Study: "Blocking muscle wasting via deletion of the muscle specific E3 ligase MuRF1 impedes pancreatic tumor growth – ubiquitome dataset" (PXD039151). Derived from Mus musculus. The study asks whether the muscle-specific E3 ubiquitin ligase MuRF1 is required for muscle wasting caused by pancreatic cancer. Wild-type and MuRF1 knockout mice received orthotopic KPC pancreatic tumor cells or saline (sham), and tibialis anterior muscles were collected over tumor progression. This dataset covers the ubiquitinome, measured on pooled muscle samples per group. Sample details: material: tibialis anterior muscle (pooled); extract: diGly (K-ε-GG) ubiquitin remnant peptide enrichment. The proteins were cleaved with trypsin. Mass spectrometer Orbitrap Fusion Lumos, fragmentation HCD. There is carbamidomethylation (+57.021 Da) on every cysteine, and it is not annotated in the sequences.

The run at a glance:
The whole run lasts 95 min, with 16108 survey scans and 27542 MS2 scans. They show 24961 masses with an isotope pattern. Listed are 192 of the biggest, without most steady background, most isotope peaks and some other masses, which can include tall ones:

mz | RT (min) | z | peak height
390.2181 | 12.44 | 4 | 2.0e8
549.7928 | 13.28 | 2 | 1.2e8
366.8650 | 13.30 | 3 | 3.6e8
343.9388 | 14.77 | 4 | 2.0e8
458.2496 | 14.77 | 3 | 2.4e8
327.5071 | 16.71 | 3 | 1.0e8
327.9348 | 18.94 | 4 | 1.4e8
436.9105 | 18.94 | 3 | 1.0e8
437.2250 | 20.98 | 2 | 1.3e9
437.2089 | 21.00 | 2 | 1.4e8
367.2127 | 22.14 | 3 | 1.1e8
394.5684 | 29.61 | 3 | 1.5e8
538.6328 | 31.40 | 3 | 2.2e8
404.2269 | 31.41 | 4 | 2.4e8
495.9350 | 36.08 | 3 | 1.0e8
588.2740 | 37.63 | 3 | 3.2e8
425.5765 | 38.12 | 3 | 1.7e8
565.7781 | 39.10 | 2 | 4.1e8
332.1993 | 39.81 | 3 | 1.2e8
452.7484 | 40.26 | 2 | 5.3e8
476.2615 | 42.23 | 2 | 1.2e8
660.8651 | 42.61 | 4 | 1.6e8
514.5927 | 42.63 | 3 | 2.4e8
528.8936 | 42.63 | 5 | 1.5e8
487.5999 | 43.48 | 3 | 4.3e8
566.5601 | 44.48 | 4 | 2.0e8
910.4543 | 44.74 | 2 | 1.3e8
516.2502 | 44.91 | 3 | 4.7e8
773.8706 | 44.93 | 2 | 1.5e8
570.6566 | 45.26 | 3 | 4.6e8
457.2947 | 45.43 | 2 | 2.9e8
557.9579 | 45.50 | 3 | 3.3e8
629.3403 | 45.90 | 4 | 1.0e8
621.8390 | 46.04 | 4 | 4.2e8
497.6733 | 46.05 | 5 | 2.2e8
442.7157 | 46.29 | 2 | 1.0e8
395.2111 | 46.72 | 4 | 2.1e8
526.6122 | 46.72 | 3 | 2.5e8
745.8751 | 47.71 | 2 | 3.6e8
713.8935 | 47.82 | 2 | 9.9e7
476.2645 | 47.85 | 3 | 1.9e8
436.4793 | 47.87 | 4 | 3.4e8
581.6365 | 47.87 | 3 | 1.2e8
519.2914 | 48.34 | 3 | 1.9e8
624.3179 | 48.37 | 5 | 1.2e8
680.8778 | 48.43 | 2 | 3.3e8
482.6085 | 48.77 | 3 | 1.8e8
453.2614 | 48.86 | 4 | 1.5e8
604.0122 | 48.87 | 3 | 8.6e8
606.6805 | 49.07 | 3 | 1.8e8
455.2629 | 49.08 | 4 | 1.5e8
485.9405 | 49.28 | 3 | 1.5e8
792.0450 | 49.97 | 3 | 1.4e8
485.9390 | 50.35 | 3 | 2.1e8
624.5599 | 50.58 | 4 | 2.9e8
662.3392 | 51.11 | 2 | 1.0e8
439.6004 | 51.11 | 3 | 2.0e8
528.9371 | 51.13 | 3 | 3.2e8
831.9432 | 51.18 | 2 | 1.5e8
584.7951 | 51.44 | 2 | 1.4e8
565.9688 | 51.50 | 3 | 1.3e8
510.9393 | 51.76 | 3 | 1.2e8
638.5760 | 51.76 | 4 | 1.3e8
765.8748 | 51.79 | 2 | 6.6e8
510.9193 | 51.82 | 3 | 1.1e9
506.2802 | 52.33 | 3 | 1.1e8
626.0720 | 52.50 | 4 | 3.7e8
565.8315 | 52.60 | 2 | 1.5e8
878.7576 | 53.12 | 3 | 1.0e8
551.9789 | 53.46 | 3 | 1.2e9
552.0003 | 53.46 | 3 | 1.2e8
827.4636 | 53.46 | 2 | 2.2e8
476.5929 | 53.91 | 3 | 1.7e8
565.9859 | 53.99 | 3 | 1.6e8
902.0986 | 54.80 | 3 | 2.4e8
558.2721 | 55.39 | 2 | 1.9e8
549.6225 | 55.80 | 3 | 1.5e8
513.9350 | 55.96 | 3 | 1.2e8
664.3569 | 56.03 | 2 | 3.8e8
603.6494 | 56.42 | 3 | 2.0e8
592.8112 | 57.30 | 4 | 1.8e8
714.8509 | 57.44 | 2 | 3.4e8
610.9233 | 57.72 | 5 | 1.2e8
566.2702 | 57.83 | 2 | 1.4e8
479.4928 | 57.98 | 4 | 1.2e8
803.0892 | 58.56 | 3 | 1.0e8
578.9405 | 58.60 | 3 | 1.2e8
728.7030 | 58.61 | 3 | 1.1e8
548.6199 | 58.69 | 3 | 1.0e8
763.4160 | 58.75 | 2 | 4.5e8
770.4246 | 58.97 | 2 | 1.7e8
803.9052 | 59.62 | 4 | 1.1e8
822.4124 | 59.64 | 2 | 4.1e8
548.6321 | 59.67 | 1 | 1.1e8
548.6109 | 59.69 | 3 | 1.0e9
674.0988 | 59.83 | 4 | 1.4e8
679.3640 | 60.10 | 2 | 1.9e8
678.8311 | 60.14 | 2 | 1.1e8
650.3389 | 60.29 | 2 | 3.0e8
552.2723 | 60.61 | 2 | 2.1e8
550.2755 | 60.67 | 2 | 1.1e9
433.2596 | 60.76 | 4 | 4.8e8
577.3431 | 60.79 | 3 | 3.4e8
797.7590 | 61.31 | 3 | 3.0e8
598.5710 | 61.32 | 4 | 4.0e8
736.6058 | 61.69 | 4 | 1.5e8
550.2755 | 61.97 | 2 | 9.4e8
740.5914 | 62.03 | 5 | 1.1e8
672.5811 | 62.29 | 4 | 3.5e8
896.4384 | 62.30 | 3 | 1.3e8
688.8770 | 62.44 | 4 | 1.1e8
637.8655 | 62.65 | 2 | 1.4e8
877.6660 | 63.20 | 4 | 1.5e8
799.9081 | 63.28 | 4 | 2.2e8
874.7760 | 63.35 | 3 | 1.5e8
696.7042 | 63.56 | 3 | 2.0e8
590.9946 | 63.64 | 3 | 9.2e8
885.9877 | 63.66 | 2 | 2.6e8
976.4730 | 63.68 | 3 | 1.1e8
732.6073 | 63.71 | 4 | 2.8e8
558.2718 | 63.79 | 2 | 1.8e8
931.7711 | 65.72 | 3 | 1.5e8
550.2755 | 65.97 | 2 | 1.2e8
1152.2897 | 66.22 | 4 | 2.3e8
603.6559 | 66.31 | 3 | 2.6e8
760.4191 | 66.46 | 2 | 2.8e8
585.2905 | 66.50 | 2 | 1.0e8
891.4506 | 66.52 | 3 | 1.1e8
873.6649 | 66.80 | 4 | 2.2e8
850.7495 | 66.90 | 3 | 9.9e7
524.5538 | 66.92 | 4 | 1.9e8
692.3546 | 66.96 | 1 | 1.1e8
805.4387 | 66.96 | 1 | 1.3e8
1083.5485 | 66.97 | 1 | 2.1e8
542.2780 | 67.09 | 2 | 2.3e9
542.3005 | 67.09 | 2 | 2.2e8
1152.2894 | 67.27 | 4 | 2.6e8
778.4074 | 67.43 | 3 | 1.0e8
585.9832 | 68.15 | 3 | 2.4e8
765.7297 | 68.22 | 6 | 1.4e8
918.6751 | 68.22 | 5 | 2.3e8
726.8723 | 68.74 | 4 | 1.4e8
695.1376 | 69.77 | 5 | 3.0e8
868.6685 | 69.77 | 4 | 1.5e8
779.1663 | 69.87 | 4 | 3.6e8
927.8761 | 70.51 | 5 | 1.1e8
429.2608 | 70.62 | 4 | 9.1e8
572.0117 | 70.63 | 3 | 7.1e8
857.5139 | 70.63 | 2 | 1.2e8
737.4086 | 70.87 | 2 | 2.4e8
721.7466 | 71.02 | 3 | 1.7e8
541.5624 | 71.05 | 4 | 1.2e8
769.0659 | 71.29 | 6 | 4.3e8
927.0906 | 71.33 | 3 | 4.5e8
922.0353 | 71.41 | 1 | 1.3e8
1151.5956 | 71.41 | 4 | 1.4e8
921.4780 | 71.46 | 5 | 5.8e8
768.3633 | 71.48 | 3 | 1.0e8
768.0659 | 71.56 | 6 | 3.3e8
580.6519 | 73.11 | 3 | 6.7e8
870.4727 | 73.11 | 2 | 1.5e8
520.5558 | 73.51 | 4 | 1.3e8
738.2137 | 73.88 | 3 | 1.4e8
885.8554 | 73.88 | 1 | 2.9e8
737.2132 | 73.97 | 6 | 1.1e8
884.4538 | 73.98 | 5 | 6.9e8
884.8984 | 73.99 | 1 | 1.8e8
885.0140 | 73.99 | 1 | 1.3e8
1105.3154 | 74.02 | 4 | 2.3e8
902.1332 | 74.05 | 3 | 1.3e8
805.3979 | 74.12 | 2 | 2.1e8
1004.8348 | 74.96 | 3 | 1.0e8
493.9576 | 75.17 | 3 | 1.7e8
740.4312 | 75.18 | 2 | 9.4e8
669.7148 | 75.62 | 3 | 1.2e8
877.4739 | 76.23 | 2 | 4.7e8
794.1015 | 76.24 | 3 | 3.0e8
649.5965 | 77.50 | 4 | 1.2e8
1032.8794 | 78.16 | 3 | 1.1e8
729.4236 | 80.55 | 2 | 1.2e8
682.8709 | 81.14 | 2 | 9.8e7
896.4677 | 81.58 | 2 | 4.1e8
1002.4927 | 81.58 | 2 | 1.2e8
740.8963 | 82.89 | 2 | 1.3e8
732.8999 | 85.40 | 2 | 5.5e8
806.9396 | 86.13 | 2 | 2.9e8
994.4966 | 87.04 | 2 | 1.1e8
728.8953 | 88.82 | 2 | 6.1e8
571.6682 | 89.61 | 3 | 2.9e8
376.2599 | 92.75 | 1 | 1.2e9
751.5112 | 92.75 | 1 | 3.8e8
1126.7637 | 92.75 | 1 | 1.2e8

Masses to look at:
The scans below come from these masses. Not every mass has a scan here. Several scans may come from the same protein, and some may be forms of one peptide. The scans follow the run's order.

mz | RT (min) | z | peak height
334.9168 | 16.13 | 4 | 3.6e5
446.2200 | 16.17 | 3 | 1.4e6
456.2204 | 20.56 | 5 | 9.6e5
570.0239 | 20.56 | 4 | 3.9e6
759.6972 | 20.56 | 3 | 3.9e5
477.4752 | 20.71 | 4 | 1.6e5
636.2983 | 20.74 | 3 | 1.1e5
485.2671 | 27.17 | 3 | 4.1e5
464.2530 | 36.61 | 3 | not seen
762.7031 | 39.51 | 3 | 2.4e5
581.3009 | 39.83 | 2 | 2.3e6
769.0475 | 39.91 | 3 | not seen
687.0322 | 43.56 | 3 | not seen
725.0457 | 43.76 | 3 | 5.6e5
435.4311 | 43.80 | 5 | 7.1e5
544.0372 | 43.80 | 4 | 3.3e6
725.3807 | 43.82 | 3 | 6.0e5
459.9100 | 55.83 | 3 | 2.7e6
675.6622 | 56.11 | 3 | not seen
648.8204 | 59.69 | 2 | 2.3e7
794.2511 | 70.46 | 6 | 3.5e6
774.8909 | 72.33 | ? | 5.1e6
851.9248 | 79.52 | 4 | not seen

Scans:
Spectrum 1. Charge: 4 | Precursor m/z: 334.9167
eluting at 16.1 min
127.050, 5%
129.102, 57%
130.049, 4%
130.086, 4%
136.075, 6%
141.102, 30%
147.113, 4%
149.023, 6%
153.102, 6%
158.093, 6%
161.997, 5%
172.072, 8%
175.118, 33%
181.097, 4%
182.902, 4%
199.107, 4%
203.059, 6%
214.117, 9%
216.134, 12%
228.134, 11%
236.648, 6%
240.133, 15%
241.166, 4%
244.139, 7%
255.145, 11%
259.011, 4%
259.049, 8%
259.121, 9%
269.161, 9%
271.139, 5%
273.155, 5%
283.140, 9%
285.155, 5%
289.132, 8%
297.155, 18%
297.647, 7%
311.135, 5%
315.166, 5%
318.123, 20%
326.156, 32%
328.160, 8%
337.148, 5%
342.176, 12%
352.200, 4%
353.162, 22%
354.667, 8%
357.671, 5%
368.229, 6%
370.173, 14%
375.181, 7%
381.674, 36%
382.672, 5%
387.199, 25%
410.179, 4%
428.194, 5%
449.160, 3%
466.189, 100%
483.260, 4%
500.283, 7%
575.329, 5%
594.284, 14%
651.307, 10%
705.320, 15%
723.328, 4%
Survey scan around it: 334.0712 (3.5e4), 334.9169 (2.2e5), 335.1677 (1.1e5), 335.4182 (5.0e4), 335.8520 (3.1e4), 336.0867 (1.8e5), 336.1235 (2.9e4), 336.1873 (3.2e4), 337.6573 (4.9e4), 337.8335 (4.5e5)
Candidate: SKGNLEK[+114.0429]MCR
Probability: 98%
Protein: Myosin-1 (Myh1, Q5SX40)
Annotated peaks:
| m/z | ion |
|---|---|
| 466.189 | y3 |
| 175.118 | y1 |
| 387.199 | b4 |
| 318.123 | y2-NH3 |
| 370.173 | b4-NH3 |
| 216.134 | b2 |
| 255.145 | b3-H2O |
| 354.667 | y4++ |
| 500.283 | b5 |
| 158.093 | y1-NH3 |
| 273.155 | b3 |
| 315.166 | b6++ |
| 285.155 | int(GNL) |
| 483.260 | b5-NH3 |
| 199.107 | b2-NH3 |
| 410.179 | y5-H2O++ |
| 449.160 | y3-NH3 |

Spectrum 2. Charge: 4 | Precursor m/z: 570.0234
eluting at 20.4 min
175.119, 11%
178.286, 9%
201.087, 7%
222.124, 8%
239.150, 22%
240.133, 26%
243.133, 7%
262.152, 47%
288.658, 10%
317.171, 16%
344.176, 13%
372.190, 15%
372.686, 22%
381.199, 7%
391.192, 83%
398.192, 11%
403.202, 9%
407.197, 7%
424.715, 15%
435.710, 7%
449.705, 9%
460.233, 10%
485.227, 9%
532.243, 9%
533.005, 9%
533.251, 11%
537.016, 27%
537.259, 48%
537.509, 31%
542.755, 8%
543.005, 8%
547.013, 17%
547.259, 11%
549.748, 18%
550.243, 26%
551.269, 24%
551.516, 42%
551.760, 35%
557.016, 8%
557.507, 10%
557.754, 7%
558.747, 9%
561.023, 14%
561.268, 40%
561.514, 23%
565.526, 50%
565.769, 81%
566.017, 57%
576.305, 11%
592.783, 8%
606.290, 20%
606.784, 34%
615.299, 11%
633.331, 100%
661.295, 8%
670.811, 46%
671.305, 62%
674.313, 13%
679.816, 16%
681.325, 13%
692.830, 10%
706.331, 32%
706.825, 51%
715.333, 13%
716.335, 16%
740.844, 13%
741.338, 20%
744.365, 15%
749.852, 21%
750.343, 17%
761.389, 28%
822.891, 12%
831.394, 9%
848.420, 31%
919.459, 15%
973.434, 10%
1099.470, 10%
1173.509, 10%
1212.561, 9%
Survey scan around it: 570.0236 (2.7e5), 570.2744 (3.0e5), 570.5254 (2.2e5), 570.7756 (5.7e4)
Candidate: QKYEETHAELEASQK[+114.0429]ESR
Probability: 99%
Protein: Myosin-1 (Myh1, Q5SX40)
Annotated peaks:
| m/z | ion |
|---|---|
| 633.331 | y4 |
| 391.192 | y3 |
| 565.769 | precursor-NH3++++ |
| 671.305 | b11-NH3++ |
| 566.017 | precursor-NH3++++ isotope |
| 706.825 | b12-NH3++ |
| 565.526 | precursor-H2O++++ |
| 262.152 | y2 |
| 670.811 | b11-H2O++ |
| 606.784 | b10-NH3++ |
| 706.331 | b12-H2O++ |
| 848.420 | y6 |
| 761.389 | y5 |
| 240.133 | b2-NH3 |
| 550.243 | b9-NH3++ |
| 239.150 | b2-H2O |
| 372.686 | y5-NH3++ |
| 606.290 | b10-H2O++ |
| 549.748 | b9-H2O++ |
| 750.343 | b13-NH3++ |
| 317.171 | y4++ |
| 679.816 | b11++ |
| 744.365 | y5-NH3 |
| 919.459 | y7 |
| 372.190 | y5-H2O++ |
| 424.715 | y6++ |
| 674.313 | y16+++ |
| 715.333 | b12++ |
| 615.299 | b10++ |
| 175.119 | y1 |
| 1099.470 | b9-NH3 |
| 460.233 | y7++ |
| 558.747 | b9++ |
| 831.394 | y6-NH3 |
| 1212.561 | b10-NH3 |
| 449.705 | b7-H2O++ |
| 403.202 | b3-NH3 |
| 485.227 | b8-H2O++ |
| 532.243 | b4-NH3 |
| 381.199 | y5++ |
| 201.087 | int(AE) |
| 243.133 | int(EL) |

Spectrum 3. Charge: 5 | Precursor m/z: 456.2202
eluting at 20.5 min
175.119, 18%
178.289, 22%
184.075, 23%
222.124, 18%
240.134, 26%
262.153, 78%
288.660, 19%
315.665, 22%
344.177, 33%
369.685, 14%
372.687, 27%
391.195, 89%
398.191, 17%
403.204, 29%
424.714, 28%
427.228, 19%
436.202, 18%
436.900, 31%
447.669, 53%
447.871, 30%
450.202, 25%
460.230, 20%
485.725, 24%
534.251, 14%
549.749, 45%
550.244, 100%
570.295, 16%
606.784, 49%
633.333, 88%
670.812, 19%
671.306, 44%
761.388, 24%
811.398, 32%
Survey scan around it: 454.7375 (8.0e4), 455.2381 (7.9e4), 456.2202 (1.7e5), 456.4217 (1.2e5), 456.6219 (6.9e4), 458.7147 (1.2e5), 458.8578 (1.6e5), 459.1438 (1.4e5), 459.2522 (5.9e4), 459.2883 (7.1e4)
Same neutral mass as scan 2, at another charge and at about the same time. The peaks in common include scan 2's y1, y2, y3, y4, y5, y6++ and y7++.
Candidate: QKYEETHAELEASQK[+114.0429]ESR
Probability: 90%
Protein: Myosin-1 (Myh1, Q5SX40)
Annotated peaks:
| m/z | ion |
|---|---|
| 550.244 | b9-NH3++ |
| 391.195 | y3 |
| 633.333 | y4 |
| 262.153 | y2 |
| 606.784 | b10-NH3++ |
| 549.749 | b9-H2O++ |
| 671.306 | b11-NH3++ |
| 403.204 | b3-NH3 |
| 424.714 | y6++ |
| 372.687 | y5-NH3++ |
| 240.134 | b2-NH3 |
| 450.202 | b7-NH3++ |
| 761.388 | y5 |
| 485.725 | b8-NH3++ |
| 460.230 | y7++ |
| 670.812 | b11-H2O++ |
| 175.119 | y1 |

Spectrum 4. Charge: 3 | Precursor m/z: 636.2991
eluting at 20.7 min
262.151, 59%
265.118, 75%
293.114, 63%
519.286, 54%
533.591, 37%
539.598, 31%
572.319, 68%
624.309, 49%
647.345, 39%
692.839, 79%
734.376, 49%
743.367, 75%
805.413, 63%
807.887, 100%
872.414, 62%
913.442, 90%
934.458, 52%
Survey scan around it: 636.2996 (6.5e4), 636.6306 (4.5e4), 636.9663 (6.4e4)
Candidate: YEETHAELEASQKESR
Probability: 99%
Protein: Myosin-1 (Myh1, Q5SX40)
Annotated peaks:
| m/z | ion |
|---|---|
| 807.887 | y14++ |
| 692.839 | y12++ |
| 265.118 | a2 |
| 743.367 | y13++ |
| 805.413 | y7 |
| 293.114 | b2 |
| 872.414 | y15++ |
| 262.151 | y2 |
| 519.286 | y4 |
| 934.458 | y8 |
| 734.376 | y6 |
| 624.309 | y11++ |
| 647.345 | y5 |

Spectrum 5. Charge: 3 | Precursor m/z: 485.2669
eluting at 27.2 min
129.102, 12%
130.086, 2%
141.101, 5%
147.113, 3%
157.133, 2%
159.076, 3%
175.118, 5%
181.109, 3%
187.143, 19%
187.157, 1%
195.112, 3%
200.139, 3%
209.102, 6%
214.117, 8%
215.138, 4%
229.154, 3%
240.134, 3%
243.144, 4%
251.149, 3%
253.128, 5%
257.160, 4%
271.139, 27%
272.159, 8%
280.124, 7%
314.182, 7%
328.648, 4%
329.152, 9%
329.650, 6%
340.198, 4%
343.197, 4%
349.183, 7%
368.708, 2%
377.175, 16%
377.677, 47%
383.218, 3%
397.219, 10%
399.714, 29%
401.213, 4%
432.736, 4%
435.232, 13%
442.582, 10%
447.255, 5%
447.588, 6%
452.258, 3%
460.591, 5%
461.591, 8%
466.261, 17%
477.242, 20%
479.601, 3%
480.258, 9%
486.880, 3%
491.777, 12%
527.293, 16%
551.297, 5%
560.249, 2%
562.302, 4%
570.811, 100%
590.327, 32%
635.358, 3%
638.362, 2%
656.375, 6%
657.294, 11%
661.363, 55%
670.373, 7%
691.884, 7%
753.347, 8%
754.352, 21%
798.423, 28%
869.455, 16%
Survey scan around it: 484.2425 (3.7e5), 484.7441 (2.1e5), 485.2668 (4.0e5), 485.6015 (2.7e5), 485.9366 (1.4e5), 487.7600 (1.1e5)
Candidate: AK[+114.0429]SALAHALQSSR
Probability: 99%
Protein: Myosin-1 (Myh1, Q5SX40)
Annotated peaks:
| m/z | ion |
|---|---|
| 570.811 | y11++ |
| 661.363 | y6 |
| 590.327 | y5 |
| 399.714 | y7++ |
| 798.423 | y7 |
| 477.242 | y4 |
| 527.293 | y10++ |
| 869.455 | y8 |
| 435.232 | y8++ |
| 491.777 | y9++ |
| 397.219 | b7++ |
| 461.591 | y12+++ |
| 272.159 | int(SAL) |
| 314.182 | b2 |
| 691.884 | y12++ |
| 349.183 | y3 |
| 209.102 | int(AH) |
| 656.375 | b6 |
| 175.118 | y1 |
| 562.302 | y11-NH3++ |
| 343.197 | int(SALA) |
| 401.213 | b3 |
| 432.736 | b8++ |
| 181.109 | int(AH-CO) |
| 159.076 | int(SA) |
| 638.362 | b6-H2O |

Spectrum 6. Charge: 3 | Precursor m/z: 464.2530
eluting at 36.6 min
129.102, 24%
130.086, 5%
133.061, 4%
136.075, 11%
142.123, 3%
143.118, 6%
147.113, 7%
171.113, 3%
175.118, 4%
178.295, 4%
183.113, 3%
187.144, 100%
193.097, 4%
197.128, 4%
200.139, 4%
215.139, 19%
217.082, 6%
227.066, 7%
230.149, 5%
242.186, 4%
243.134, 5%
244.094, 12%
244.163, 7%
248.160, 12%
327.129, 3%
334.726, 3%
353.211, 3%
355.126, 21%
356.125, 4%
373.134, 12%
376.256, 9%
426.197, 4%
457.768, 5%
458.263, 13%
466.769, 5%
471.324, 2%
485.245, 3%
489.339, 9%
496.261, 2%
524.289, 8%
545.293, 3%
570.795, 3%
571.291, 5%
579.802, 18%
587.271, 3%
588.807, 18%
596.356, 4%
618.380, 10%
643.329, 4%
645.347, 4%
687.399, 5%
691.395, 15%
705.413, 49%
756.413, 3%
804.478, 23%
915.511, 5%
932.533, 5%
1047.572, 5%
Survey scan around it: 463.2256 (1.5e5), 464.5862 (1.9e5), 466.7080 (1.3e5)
Candidate: TLEDQVSELKTK
Probability: 99%
Protein: Myosin-1 (Myh1, Q5SX40)
Annotated peaks:
| m/z | ion |
|---|---|
| 187.144 | a2 |
| 705.413 | y6 |
| 129.102 | y1-H2O |
| 804.478 | y7 |
| 355.126 | int(EDQ-H2O) |
| 215.139 | b2 |
| 579.802 | y10-H2O++ |
| 588.807 | y10++ |
| 458.263 | y8-NH3++ |
| 373.134 | int(EDQ) |
| 248.160 | y2 |
| 244.094 | int(DQ) |
| 618.380 | y5 |
| 489.339 | y4 |
| 376.256 | y3 |
| 524.289 | y9++ |
| 147.113 | y1 |
| 217.082 | int(SE) |
| 130.086 | y1-NH3 |
| 457.768 | y8-H2O++ |
| 932.533 | y8 |
| 915.511 | y8-NH3 |
| 466.769 | y8++ |
| 243.134 | int(LE) |
| 230.149 | y2-H2O |
| 687.399 | y6-H2O |
| 1047.572 | y9 |
| 645.347 | y11++ |
| 242.186 | int(LK) |
| 197.128 | b2-H2O |
| 587.271 | b5 |
| 353.211 | y6++ |
| 471.324 | y4-H2O |

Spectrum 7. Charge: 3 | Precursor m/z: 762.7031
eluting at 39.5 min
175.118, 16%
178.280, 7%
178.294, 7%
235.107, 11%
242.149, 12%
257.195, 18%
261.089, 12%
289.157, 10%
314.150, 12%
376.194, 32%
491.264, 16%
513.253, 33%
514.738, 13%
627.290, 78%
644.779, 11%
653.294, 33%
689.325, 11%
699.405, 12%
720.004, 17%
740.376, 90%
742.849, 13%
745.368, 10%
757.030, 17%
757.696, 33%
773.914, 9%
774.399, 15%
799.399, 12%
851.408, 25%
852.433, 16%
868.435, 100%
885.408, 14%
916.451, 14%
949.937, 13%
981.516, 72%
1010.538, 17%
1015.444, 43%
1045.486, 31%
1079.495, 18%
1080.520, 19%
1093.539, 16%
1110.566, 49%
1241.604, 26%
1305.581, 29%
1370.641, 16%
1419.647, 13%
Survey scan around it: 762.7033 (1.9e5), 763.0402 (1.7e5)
Candidate: KKMEGDLNEMEIQLNHSNR
Probability: 99%
Protein: Myosin-1 (Myh1, Q5SX40) (or a close relative)
Annotated peaks:
| m/z | ion |
|---|---|
| 868.435 | y7 |
| 740.376 | y6 |
| 627.290 | y5 |
| 981.516 | y8 |
| 1110.566 | y9 |
| 1015.444 | y17++ |
| 653.294 | b11++ |
| 513.253 | y4 |
| 376.194 | y3 |
| 1045.486 | b9 |
| 1305.581 | b11 |
| 1241.604 | y10 |
| 851.408 | y7-NH3 |
| 1079.495 | y18++ |
| 257.195 | b2 |
| 720.004 | y18+++ |
| 757.030 | precursor-NH3+++ |
| 1093.539 | y9-NH3 |
| 1370.641 | y11 |
| 491.264 | y8++ |
| 175.118 | y1 |
| 916.451 | b8 |
| 885.408 | y15++ |
| 514.738 | b9-NH3++ |
| 949.937 | y16++ |
| 742.849 | y12++ |
| 314.150 | y5++ |
| 261.089 | int(ME) |
| 242.149 | int(IQ) |
| 799.399 | y13++ |
| 689.325 | b6 |
| 644.779 | b11-NH3++ |
| 289.157 | y2 |

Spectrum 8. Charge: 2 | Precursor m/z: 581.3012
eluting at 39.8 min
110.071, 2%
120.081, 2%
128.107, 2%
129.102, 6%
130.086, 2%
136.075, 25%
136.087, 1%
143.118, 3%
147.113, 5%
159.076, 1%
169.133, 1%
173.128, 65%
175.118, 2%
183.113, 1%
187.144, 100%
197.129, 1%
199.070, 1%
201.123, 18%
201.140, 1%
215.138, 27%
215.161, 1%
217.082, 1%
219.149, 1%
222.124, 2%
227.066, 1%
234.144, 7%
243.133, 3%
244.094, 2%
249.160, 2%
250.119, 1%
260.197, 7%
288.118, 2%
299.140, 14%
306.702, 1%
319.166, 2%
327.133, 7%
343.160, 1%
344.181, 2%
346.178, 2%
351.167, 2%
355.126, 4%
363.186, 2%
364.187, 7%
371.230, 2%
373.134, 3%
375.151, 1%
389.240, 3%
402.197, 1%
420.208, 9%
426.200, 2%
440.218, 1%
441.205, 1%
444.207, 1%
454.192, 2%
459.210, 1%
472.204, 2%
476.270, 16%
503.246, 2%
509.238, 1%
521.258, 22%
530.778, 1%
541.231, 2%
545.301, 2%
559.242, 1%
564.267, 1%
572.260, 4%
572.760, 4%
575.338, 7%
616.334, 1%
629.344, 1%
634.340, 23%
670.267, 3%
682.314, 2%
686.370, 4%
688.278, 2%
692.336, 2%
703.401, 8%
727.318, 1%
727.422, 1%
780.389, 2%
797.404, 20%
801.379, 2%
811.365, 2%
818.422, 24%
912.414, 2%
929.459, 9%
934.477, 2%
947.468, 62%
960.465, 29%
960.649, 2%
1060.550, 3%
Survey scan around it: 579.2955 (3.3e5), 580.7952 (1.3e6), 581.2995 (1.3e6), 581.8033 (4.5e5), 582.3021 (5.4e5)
Compared with scan 6, this peptide measures about 229.15 Da lighter. Shared peaks include that scan's b2 and y1. Moved by the same mass: that scan's y4 to 260.197 (y2 here), y5 to 389.240 (y3 here), y6 to 476.270 (y4 here), y7 to 575.338 (y5 here), y9 to 818.422 (y7 here).
Candidate: TLEDQVSELK
Probability: 99%
Protein: Myosin-1 (Myh1, Q5SX40) (or a close relative)
Annotated peaks:
| m/z | ion |
|---|---|
| 187.144 | a2 |
| 947.468 | y8 |
| 215.138 | b2 |
| 818.422 | y7 |
| 476.270 | y4 |
| 929.459 | y8-H2O |
| 703.401 | y6 |
| 575.338 | y5 |
| 260.197 | y2 |
| 129.102 | y1-H2O |
| 147.113 | y1 |
| 355.126 | int(EDQ-H2O) |
| 686.370 | y6-NH3 |
| 389.240 | y3 |
| 373.134 | int(EDQ) |
| 243.133 | int(LE) |
| 1060.550 | y9 |
| 344.181 | b3 |
| 130.086 | y1-NH3 |
| 244.094 | int(DQ) |
| 371.230 | y3-H2O |
| 472.204 | int(EDQV) |
| 343.160 | int(DQV) |
| 197.129 | b2-H2O |
| 199.070 | int(SE-H2O) |
| 459.210 | b4 |
| 530.778 | y9++ |
| 217.082 | int(SE) |
| 444.207 | int(QVSE) |
Likely also present: SIYYITGESK (2+), giving b2 201.123, y2 234.144, y3 363.186, b3 364.187, y4 420.208, y5 521.258, y6 634.340, y7 797.404, y8 960.465

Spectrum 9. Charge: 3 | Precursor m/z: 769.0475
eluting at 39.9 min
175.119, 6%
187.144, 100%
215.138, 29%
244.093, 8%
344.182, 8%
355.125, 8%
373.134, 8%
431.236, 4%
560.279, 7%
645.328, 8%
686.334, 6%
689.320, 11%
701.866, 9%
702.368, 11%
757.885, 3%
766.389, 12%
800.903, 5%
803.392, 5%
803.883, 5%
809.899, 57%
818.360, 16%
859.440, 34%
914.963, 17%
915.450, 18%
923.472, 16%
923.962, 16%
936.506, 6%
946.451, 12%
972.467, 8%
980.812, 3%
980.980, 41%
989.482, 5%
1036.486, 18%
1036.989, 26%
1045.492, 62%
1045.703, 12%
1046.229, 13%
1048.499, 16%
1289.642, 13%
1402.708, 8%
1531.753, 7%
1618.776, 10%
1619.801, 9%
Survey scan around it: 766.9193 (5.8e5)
Candidate: TLEDQVSELK[+114.0429]TKEEEQQR picked at isotope +1
Probability: 95%
Protein: Myosin-1 (Myh1, Q5SX40)
Annotated peaks:
| m/z | ion |
|---|---|
| 187.144 | a2 |
| 1045.492 | y16++ |
| 809.899 | y12++ |
| 980.980 | y15++ |
| 859.440 | y13++ |
| 215.138 | b2 |
| 1036.989 | y16-NH3++ |
| 1036.486 | y16-H2O++ |
| 914.963 | y14-NH3++ |
| 923.472 | y14++ |
| 818.360 | y6 |
| 1289.642 | y9 |
| 946.451 | y7 |
| 766.389 | y11++ |
| 689.320 | y5 |
| 702.368 | y10++ isotope |
| 1618.776 | y12 |
| 701.866 | y10++ |
| 972.467 | y15-NH3++ |
| 344.182 | b3 |
| 373.134 | int(EDQ) |
| 645.328 | y9++ |
| 1402.708 | y10 |
| 244.093 | int(DQ) |
| 355.125 | int(EDQ-H2O) |
| 560.279 | y4 |
| 1531.753 | y11 |
| 175.119 | y1 |
| 686.334 | b6 |
| 800.903 | y12-H2O++ |
| 431.236 | y3 |
| 757.885 | y11-NH3++ |

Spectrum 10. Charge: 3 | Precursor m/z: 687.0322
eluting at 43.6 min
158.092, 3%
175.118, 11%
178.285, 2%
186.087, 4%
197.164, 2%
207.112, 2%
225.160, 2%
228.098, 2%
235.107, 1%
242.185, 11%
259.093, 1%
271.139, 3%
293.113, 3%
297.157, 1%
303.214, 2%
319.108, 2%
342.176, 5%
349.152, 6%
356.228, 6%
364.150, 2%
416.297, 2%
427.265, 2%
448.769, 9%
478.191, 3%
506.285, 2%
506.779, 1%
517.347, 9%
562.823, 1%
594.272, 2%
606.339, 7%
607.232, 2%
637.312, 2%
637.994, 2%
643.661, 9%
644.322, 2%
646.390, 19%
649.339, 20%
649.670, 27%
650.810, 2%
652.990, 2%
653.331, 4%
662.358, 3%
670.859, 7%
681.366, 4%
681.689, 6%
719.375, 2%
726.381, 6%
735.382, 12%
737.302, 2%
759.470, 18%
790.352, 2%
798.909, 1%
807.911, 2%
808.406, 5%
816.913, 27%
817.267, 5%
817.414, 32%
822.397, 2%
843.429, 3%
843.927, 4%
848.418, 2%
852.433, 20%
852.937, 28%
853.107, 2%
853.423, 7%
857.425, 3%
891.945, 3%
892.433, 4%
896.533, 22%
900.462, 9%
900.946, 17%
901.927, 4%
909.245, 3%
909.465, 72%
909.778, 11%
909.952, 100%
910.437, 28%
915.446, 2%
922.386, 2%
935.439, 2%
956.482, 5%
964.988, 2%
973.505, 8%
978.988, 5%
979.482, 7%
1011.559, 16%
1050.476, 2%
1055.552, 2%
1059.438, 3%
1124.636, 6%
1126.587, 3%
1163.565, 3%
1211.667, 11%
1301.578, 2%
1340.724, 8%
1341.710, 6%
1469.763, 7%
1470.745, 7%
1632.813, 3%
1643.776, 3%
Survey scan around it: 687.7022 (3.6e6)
Candidate: IKNAYEESLDHLETLKR
Probability: 99%
Protein: Myosin-1 (Myh1, Q5SX40)
Annotated peaks:
| m/z | ion |
|---|---|
| 909.465 | y15++ |
| 817.414 | y13++ isotope |
| 852.937 | y14++ isotope |
| 816.913 | y13++ |
| 649.670 | y16+++ isotope |
| 896.533 | y7 |
| 852.433 | y14++ |
| 649.339 | y16+++ |
| 646.390 | y5 |
| 759.470 | y6 |
| 900.946 | y15-NH3++ |
| 1011.559 | y8 |
| 735.382 | y12++ |
| 175.118 | y1 |
| 242.185 | b2 |
| 1211.667 | y10 |
| 517.347 | y4 |
| 448.769 | y7++ |
| 900.462 | y15-H2O++ |
| 973.505 | y16++ |
| 1340.724 | y11 |
| 670.859 | y11++ |
| 606.339 | y10++ |
| 1469.763 | y12 |
| 349.152 | int(NAY) |
| 1124.636 | y9 |
| 726.381 | y12-H2O++ |
| 356.228 | b3 |
| 808.406 | y13-NH3++ |
| 186.087 | int(NA) |
| 681.366 | precursor-NH3+++ |
| 843.927 | y14-NH3++ |
| 1163.565 | b10 |
| 293.113 | int(YE) |
| 1632.813 | y13 |
| 158.092 | y1-NH3 |
| 1643.776 | b14 |
| 662.358 | y11-NH3++ |
| 478.191 | int(NAYE) |
| 843.429 | y14-H2O++ |
| 807.911 | y13-H2O++ |
| 427.265 | b4 |
| 650.810 | b11++ |
| 964.988 | y16-NH3++ |
| 506.285 | y8++ |
| 416.297 | y3 |
| 303.214 | y2 |
| 848.418 | b7 |
| 225.160 | b2-NH3 |
| 719.375 | b6 |
| 935.439 | b8 |
| 364.150 | int(AYE) |
| 207.112 | int(AY-CO) |
| 822.397 | b14++ |
| 235.107 | int(AY) |
| 259.093 | int(EE) |
| 562.823 | y9++ |
Likely also present: SCAVAEYGVYVR (2+), giving b3 319.108, y8 956.482, y9 1055.552, y10 1126.587

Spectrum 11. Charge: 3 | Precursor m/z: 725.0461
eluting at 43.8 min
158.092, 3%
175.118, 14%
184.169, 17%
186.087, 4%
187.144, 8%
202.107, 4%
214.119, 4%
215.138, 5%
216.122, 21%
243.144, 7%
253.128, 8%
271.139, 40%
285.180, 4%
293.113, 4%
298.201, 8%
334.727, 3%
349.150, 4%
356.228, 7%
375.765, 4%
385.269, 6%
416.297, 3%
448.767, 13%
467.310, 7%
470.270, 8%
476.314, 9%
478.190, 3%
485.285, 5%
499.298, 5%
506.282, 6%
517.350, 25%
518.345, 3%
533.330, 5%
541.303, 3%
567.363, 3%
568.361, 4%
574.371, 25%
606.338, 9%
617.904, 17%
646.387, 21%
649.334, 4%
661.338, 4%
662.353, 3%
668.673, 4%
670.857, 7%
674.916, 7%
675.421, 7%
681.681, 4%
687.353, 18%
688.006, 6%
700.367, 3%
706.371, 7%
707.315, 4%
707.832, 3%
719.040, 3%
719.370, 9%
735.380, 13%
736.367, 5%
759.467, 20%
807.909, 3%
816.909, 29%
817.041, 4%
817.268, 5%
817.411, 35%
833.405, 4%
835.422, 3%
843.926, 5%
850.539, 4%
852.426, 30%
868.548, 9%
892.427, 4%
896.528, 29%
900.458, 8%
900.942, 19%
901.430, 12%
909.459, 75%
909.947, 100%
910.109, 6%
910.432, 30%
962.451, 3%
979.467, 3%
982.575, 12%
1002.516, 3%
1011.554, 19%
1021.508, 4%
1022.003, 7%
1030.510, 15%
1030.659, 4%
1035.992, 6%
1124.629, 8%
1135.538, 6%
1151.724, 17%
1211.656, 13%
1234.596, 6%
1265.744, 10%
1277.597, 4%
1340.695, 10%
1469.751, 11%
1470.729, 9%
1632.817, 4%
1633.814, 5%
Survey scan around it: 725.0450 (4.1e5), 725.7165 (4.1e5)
Compared with scan 10, the neutral mass is about 114.04 Da heavier. The peaks in common include that scan's y11, y11++, y12, y12++, y13, y13++, y14++ and y15++. Shifted by that mass: scan 10's b2 to 356.228, b3 to 470.270, b4 to 541.303, b6 to 833.405, b7 to 962.451.
Candidate: IK[+114.0429]NAYEESLDHLETLKR
Probability: 99%
Protein: Myosin-1 (Myh1, Q5SX40)
Annotated peaks:
| m/z | ion |
|---|---|
| 909.459 | y15++ |
| 817.411 | y13++ isotope |
| 852.426 | y14++ |
| 816.909 | y13++ |
| 896.528 | y7 |
| 517.350 | y4 |
| 646.387 | y5 |
| 759.467 | y6 |
| 1011.554 | y8 |
| 900.942 | y15-NH3++ |
| 687.353 | b5-NH3 |
| 1030.510 | y16++ |
| 175.118 | y1 |
| 735.380 | y12++ |
| 448.767 | y7++ |
| 1211.656 | y10 |
| 1469.751 | y12 |
| 1340.695 | y11 |
| 719.370 | precursor-NH3+++ |
| 606.338 | y10++ |
| 1124.629 | y9 |
| 900.458 | y15-H2O++ |
| 187.144 | int(TL-CO) |
| 470.270 | b3 |
| 670.857 | y11++ |
| 1022.003 | y16-NH3++ |
| 356.228 | b2 |
| 506.282 | y8++ |
| 215.138 | int(TL) |
| 843.926 | y14-NH3++ |
| 1633.814 | y13 isotope |
| 1021.508 | y16-H2O++ |
| 1277.597 | b10 |
| 186.087 | int(NA) |
| 293.113 | int(YE) |
| 1632.817 | y13 |
| 349.150 | int(NAY) |
| 833.405 | b6 |
| 158.092 | y1-NH3 |
| 807.909 | y13-H2O++ |
| 541.303 | b4 |
| 962.451 | b7 |
| 719.040 | precursor-H2O+++ |
| 416.297 | y3 |
| 478.190 | int(NAYE) |
| 662.353 | y11-NH3++ |
| 707.832 | b11++ |

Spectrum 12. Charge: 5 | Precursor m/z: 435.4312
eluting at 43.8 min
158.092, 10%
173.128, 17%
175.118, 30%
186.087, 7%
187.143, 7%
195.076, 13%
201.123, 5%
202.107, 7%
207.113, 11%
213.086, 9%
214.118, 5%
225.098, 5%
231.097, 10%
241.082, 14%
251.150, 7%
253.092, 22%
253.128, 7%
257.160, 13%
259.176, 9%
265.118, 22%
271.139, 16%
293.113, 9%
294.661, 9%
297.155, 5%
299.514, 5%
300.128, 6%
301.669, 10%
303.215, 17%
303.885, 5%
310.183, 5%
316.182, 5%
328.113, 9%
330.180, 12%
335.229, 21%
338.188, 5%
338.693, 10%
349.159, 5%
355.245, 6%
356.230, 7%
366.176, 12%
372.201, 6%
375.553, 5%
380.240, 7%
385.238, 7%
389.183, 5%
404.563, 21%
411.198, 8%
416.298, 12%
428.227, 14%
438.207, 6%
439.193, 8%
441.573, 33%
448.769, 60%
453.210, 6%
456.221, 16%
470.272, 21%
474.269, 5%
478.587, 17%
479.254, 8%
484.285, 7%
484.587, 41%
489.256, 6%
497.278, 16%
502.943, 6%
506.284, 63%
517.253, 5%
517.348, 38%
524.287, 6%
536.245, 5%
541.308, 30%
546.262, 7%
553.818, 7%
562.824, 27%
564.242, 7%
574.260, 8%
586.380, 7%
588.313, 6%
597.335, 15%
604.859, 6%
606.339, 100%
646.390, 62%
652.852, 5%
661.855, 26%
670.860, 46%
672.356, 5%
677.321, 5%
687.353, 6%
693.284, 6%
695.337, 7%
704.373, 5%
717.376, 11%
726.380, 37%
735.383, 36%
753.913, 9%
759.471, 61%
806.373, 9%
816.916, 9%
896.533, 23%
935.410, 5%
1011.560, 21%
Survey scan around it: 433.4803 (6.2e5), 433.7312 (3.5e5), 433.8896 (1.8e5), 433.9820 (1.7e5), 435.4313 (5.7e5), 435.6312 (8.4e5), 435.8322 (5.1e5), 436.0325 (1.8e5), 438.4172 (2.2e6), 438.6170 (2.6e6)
The same neutral mass as scan 11, in a different charge state and at about the same time. Recurring here: that scan's y7, y7++, y8, y8++, y10++, y11++, y12++ and y13++.
Candidate: IK[+114.0429]NAYEESLDHLETLKR
Probability: 99%
Protein: Myosin-1 (Myh1, Q5SX40)
Annotated peaks:
| m/z | ion |
|---|---|
| 606.339 | y10++ |
| 506.284 | y8++ |
| 646.390 | y5 |
| 759.471 | y6 |
| 448.769 | y7++ |
| 670.860 | y11++ |
| 517.348 | y4 |
| 726.380 | y12-H2O++ |
| 735.383 | y12++ |
| 175.118 | y1 |
| 541.308 | b4 |
| 562.824 | y9++ |
| 661.855 | y11-H2O++ |
| 896.533 | y7 |
| 265.118 | int(YE-CO) |
| 253.092 | int(DH) |
| 404.563 | y10+++ |
| 470.272 | b3 |
| 1011.560 | y8 |
| 173.128 | int(SL-CO) |
| 303.215 | y2 |
| 497.278 | y8-H2O++ |
| 597.335 | y10-H2O++ |
| 428.227 | int(K[+114.0429]NA) |
| 416.298 | y3 |
| 366.176 | int(LDH) |
| 158.092 | y1-NH3 |
| 231.097 | int(ET) |
| 293.113 | int(YE) |
| 213.086 | int(ET-H2O) |
| 816.916 | y13++ |
| 259.176 | y4++ |
| 251.150 | int(HL) |
| 553.818 | y9-H2O++ |
| 380.240 | y6++ |
| 186.087 | int(NA) |
| 356.230 | b2 |
| 524.287 | b4-NH3 |
| 453.210 | int(SLDH) |
| 687.353 | y16+++ |
| 225.098 | int(DH-CO) |
| 299.514 | y7+++ |
| 704.373 | b5 |
| 375.553 | y9+++ |
| 201.123 | int(SL) |

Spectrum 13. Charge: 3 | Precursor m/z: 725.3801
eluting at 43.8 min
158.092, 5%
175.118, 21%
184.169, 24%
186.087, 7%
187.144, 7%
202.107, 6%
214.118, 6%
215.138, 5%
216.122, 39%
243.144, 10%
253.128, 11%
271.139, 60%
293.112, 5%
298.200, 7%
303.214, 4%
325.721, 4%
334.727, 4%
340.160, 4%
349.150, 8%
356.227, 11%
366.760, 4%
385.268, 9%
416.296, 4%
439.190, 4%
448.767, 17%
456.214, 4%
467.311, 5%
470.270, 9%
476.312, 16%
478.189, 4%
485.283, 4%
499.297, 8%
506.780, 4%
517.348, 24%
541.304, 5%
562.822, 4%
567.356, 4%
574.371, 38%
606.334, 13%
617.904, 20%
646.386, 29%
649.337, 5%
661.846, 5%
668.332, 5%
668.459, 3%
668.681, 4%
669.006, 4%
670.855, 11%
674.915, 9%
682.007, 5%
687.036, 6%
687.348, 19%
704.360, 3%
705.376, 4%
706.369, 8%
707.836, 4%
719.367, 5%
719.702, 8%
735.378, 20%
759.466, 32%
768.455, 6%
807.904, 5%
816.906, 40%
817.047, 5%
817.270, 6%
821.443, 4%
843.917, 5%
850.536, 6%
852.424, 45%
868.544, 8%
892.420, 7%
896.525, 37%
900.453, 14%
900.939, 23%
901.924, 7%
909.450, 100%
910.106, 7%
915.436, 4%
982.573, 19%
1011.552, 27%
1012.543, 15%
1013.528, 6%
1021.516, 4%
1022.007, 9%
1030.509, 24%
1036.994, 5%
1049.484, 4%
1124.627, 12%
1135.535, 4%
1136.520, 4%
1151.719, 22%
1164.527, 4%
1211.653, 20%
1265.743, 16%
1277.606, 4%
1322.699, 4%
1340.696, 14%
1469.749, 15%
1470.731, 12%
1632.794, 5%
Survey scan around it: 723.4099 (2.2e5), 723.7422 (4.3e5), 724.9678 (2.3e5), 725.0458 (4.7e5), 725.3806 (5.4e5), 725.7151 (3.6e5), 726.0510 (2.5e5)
Candidate: IK[+114.0429]NAYEESLDHLETLKR picked at isotope +1
Probability: 99%
Protein: Myosin-1 (Myh1, Q5SX40)
Annotated peaks:
| m/z | ion |
|---|---|
| 909.450 | y15++ |
| 852.424 | y14++ |
| 816.906 | y13++ |
| 896.525 | y7 |
| 759.466 | y6 |
| 646.386 | y5 |
| 1011.552 | y8 |
| 1030.509 | y16++ |
| 517.348 | y4 |
| 900.939 | y15-NH3++ |
| 175.118 | y1 |
| 735.378 | y12++ |
| 1211.653 | y10 |
| 687.348 | b5-NH3 |
| 448.767 | y7++ |
| 1469.749 | y12 |
| 1340.696 | y11 |
| 900.453 | y15-H2O++ |
| 606.334 | y10++ |
| 1124.627 | y9 |
| 670.855 | y11++ |
| 356.227 | b2 |
| 1022.007 | y16-NH3++ |
| 470.270 | b3 |
| 349.150 | int(NAY) |
| 719.702 | precursor-NH3+++ isotope |
| 187.144 | int(TL-CO) |
| 186.087 | int(NA) |
| 1632.794 | y13 |
| 719.367 | precursor-NH3+++ |
| 215.138 | int(TL) |
| 661.846 | y11-H2O++ |
| 807.904 | y13-H2O++ |
| 293.112 | int(YE) |
| 843.917 | y14-NH3++ |
| 158.092 | y1-NH3 |
| 541.304 | b4 |
| 1049.484 | b8 |
| 303.214 | y2 |
| 707.836 | b11++ |
| 478.189 | int(NAYE) |
| 1021.516 | y16-H2O++ |
| 1277.606 | b10 |
| 562.822 | y9++ |
| 1322.699 | y11-H2O |
| 416.296 | y3 |
| 704.360 | b5 |

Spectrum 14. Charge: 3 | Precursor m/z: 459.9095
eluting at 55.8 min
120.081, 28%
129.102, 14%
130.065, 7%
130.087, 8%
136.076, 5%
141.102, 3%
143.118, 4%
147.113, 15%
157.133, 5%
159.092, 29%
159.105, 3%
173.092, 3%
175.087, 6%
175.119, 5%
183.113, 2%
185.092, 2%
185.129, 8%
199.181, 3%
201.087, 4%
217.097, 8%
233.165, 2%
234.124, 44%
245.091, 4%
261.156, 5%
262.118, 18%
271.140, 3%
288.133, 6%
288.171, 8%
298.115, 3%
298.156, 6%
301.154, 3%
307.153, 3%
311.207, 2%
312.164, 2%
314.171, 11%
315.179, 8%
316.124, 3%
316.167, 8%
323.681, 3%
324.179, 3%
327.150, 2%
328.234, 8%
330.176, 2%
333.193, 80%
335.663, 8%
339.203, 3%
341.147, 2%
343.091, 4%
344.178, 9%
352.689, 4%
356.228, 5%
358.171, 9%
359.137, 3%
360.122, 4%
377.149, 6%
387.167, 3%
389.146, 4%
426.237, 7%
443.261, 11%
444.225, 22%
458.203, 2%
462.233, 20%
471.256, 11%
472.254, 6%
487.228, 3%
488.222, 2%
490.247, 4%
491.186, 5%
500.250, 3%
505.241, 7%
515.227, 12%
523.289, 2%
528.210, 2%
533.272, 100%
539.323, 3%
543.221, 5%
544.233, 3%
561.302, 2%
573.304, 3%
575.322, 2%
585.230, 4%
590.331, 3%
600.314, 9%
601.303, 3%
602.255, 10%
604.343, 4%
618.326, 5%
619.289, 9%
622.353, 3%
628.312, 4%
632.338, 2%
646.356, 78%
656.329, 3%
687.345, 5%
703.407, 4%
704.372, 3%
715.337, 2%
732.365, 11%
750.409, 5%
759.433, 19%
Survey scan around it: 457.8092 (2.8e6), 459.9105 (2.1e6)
Candidate: NFDK[+114.0429]ILAEWK
Probability: 99%
Protein: Myosin-1 (Myh1, Q5SX40) (or a close relative)
Annotated peaks:
| m/z | ion |
|---|---|
| 533.272 | y4 |
| 333.193 | y2 |
| 646.356 | y5 |
| 234.124 | a2 |
| 159.092 | imm W |
| 120.081 | imm F |
| 444.225 | y3-H2O |
| 462.233 | y3 |
| 759.433 | y6 |
| 262.118 | b2 |
| 147.113 | y1 |
| 129.102 | y1-H2O |
| 471.256 | int(DK[+114.0429]I) |
| 314.171 | int(LAE) |
| 732.365 | b5 |
| 602.255 | b4-NH3 |
| 358.171 | b5-NH3++ |
| 619.289 | b4 |
| 316.167 | y2-NH3 |
| 185.129 | int(LA) |
| 328.234 | int(K[+114.0429]I-CO) |
| 130.087 | y1-NH3 |
| 315.179 | y2-H2O |
| 505.241 | int(FDK[+114.0429]) |
| 377.149 | b3 |
| 356.228 | int(K[+114.0429]I) |
| 618.326 | int(FDK[+114.0429]I) |
| 157.133 | int(LA-CO) |
| 245.091 | b2-NH3 |
| 201.087 | int(AE) |
| 360.122 | b3-NH3 |
| 359.137 | b3-H2O |
| 323.681 | y5++ |
| 387.167 | int(AEW) |
| 704.372 | a5 |
| 173.092 | int(AE-CO) |
| 500.250 | int(LAEW) |
| 715.337 | b5-NH3 |
| 632.338 | y9++ |

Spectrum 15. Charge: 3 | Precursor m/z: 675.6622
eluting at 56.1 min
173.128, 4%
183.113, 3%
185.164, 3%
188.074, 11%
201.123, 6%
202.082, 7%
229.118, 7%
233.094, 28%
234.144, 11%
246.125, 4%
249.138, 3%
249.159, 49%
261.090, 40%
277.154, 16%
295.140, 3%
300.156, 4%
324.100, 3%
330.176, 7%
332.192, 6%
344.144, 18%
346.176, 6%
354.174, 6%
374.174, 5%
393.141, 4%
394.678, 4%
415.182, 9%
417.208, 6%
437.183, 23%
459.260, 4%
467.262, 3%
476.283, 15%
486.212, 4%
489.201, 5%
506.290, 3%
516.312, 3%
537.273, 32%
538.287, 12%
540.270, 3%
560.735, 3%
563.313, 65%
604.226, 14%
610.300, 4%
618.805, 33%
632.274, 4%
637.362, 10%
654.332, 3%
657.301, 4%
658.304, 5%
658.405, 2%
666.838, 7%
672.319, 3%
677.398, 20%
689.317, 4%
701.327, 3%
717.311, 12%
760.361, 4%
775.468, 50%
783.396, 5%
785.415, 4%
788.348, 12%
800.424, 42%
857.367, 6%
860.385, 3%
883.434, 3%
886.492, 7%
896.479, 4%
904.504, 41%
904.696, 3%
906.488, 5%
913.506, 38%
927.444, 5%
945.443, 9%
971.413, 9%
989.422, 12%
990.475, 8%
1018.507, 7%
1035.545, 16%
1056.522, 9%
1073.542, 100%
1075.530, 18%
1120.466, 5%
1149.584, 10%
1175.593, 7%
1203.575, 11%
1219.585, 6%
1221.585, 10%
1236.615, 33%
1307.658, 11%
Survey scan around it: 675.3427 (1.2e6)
Candidate: MEIDDLASNMEVISK[+114.0429]SK picked at isotope +1
Probability: 98%
Protein: Myosin-1 (Myh1, Q5SX40)
Annotated peaks:
| m/z | ion |
|---|---|
| 563.313 | y4 |
| 775.468 | y6 |
| 904.504 | y7 |
| 261.090 | b2 |
| 1236.615 | y10 |
| 618.805 | y10++ |
| 233.094 | a2 |
| 344.144 | int(IDD) |
| 1035.545 | y8 |
| 476.283 | y3 |
| 604.226 | b5 |
| 788.348 | b7 |
| 989.422 | b9 |
| 717.311 | b6 |
| 1307.658 | y11 |
| 234.144 | y2 |
| 1149.584 | y9 |
| 971.413 | b9-H2O |
| 415.182 | int(DDLA) |
| 886.492 | y7-H2O |
| 1018.507 | y8-NH3 |
| 229.118 | int(ID) |
| 330.176 | int(SK[+114.0429]) |
| 202.082 | int(SN) |
| 201.123 | int(IS) |
| 346.176 | a3 |
| 857.367 | b8-H2O |
| 1219.585 | y10-NH3 |
| 417.208 | int(SK[+114.0429]S) |
| 1120.466 | b10 |
| 374.174 | b3 |
| 489.201 | b4 |
| 459.260 | y3-NH3 |
| 300.156 | int(DLA) |
| 610.300 | y10-NH3++ |
| 173.128 | int(IS-CO) |
| 689.317 | a6 |
| 183.113 | int(IS-H2O) |
| 654.332 | y11++ |

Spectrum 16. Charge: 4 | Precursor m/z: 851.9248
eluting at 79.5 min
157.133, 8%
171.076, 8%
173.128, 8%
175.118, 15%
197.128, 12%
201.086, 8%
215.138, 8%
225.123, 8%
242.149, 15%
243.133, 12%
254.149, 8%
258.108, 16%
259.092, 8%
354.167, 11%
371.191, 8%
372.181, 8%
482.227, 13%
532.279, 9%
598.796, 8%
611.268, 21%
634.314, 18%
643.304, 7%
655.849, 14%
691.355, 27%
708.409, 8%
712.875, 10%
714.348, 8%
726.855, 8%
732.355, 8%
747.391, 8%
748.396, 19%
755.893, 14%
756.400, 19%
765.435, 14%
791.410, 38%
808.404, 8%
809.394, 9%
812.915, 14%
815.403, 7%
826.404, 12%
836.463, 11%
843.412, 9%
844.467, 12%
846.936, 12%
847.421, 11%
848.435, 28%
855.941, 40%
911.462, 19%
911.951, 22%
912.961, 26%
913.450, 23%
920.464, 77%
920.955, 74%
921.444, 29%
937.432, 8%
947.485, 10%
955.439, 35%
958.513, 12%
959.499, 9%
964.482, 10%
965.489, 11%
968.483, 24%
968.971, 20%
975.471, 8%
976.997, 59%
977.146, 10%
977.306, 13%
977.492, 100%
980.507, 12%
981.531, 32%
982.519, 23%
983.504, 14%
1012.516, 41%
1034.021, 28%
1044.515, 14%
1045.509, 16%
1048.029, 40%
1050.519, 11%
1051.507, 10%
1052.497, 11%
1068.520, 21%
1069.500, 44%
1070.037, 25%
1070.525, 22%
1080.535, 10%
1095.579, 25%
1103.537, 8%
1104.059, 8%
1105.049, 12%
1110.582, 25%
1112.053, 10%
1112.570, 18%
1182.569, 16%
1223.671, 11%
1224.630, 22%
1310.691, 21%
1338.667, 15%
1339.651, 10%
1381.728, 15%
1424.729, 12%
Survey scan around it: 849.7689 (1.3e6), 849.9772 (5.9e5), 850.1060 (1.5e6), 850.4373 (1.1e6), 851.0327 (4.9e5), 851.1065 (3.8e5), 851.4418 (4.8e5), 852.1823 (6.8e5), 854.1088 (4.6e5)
Candidate: [-17.0265]-QIEQEKSELQAALEEAEASLEHEEGK[+114.0429]ILR
Probability: 98%
Protein: Myosin-1 (Myh1, Q5SX40)
Annotated peaks:
| m/z | ion |
|---|---|
| 977.492 | y16++ |
| 955.439 | b8 |
| 921.444 | b25+++ |
| 848.435 | y14++ |
| 1034.021 | y17++ |
| 912.961 | y15++ |
| 1095.579 | y8 |
| 968.483 | y16-H2O++ |
| 1224.630 | y9 |
| 611.268 | b5 |
| 1068.520 | b9 |
| 968.971 | y16-NH3++ |
| 748.396 | y12++ |
| 634.314 | b11++ |
| 1338.667 | b12 |
| 175.118 | y1 |
| 812.915 | y13++ |
| 482.227 | b4 |
| 1424.729 | y11 |
| 1105.049 | y19++ |
| 958.513 | y7 |
| 826.404 | b7 |
| 197.128 | a2 |
| 354.167 | b3 |
| 1050.519 | b9-H2O |
| 847.421 | precursor-H2O++++ |
| 1051.507 | b9-NH3 |
| 712.875 | y11++ |
| 937.432 | b8-H2O |
| 371.191 | int(IEQ) |
| 598.796 | b10++ |
| 225.123 | b2 |

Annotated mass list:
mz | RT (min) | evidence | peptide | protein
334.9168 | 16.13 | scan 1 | SKGNLEK[+114.0429]MCR | Myh1
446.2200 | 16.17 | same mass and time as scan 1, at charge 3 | SKGNLEK[+114.0429]MCR | Myh1
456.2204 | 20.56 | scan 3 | QKYEETHAELEASQK[+114.0429]ESR | Myh1
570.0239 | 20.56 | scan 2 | QKYEETHAELEASQK[+114.0429]ESR | Myh1
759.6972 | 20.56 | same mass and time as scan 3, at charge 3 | QKYEETHAELEASQK[+114.0429]ESR | Myh1
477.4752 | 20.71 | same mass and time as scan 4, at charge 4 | YEETHAELEASQKESR | Myh1
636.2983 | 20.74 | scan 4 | YEETHAELEASQKESR | Myh1
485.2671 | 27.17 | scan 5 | AK[+114.0429]SALAHALQSSR | Myh1
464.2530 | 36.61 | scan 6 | TLEDQVSELKTK | Myh1
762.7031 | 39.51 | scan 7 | KKMEGDLNEMEIQLNHSNR | Myh1 (or a close relative)
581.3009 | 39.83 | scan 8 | TLEDQVSELK | Myh1 (or a close relative)
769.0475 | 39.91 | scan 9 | TLEDQVSELK[+114.0429]TKEEEQQR picked at isotope +1 | Myh1
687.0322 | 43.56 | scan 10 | IKNAYEESLDHLETLKR | Myh1
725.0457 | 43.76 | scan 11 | IK[+114.0429]NAYEESLDHLETLKR | Myh1
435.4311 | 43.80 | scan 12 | IK[+114.0429]NAYEESLDHLETLKR | Myh1
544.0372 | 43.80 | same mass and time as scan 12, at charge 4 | IK[+114.0429]NAYEESLDHLETLKR | Myh1
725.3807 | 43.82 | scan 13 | IK[+114.0429]NAYEESLDHLETLKR picked at isotope +1 | Myh1
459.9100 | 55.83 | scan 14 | NFDK[+114.0429]ILAEWK | Myh1 (or a close relative)
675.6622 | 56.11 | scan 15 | MEIDDLASNMEVISK[+114.0429]SK picked at isotope +1 | Myh1
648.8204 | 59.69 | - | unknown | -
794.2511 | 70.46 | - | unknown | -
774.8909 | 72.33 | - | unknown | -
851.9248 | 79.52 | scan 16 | [-17.0265]-QIEQEKSELQAALEEAEASLEHEEGK[+114.0429]ILR | Myh1

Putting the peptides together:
- Scans 1, 2, 3, 4, 5, 6, 7, 8, 9, 10, 11, 12, 13, 14, 15 and 16: 12 peptides of Myosin-1 (Myh1, Q5SX40). These scans cover residues 1233-1275, 1332-1344, 1455-1482, 1491-1507, 1539-1567 and 1623-1641 of its 1942 residues. 3 of the peptides could also come from a close relative.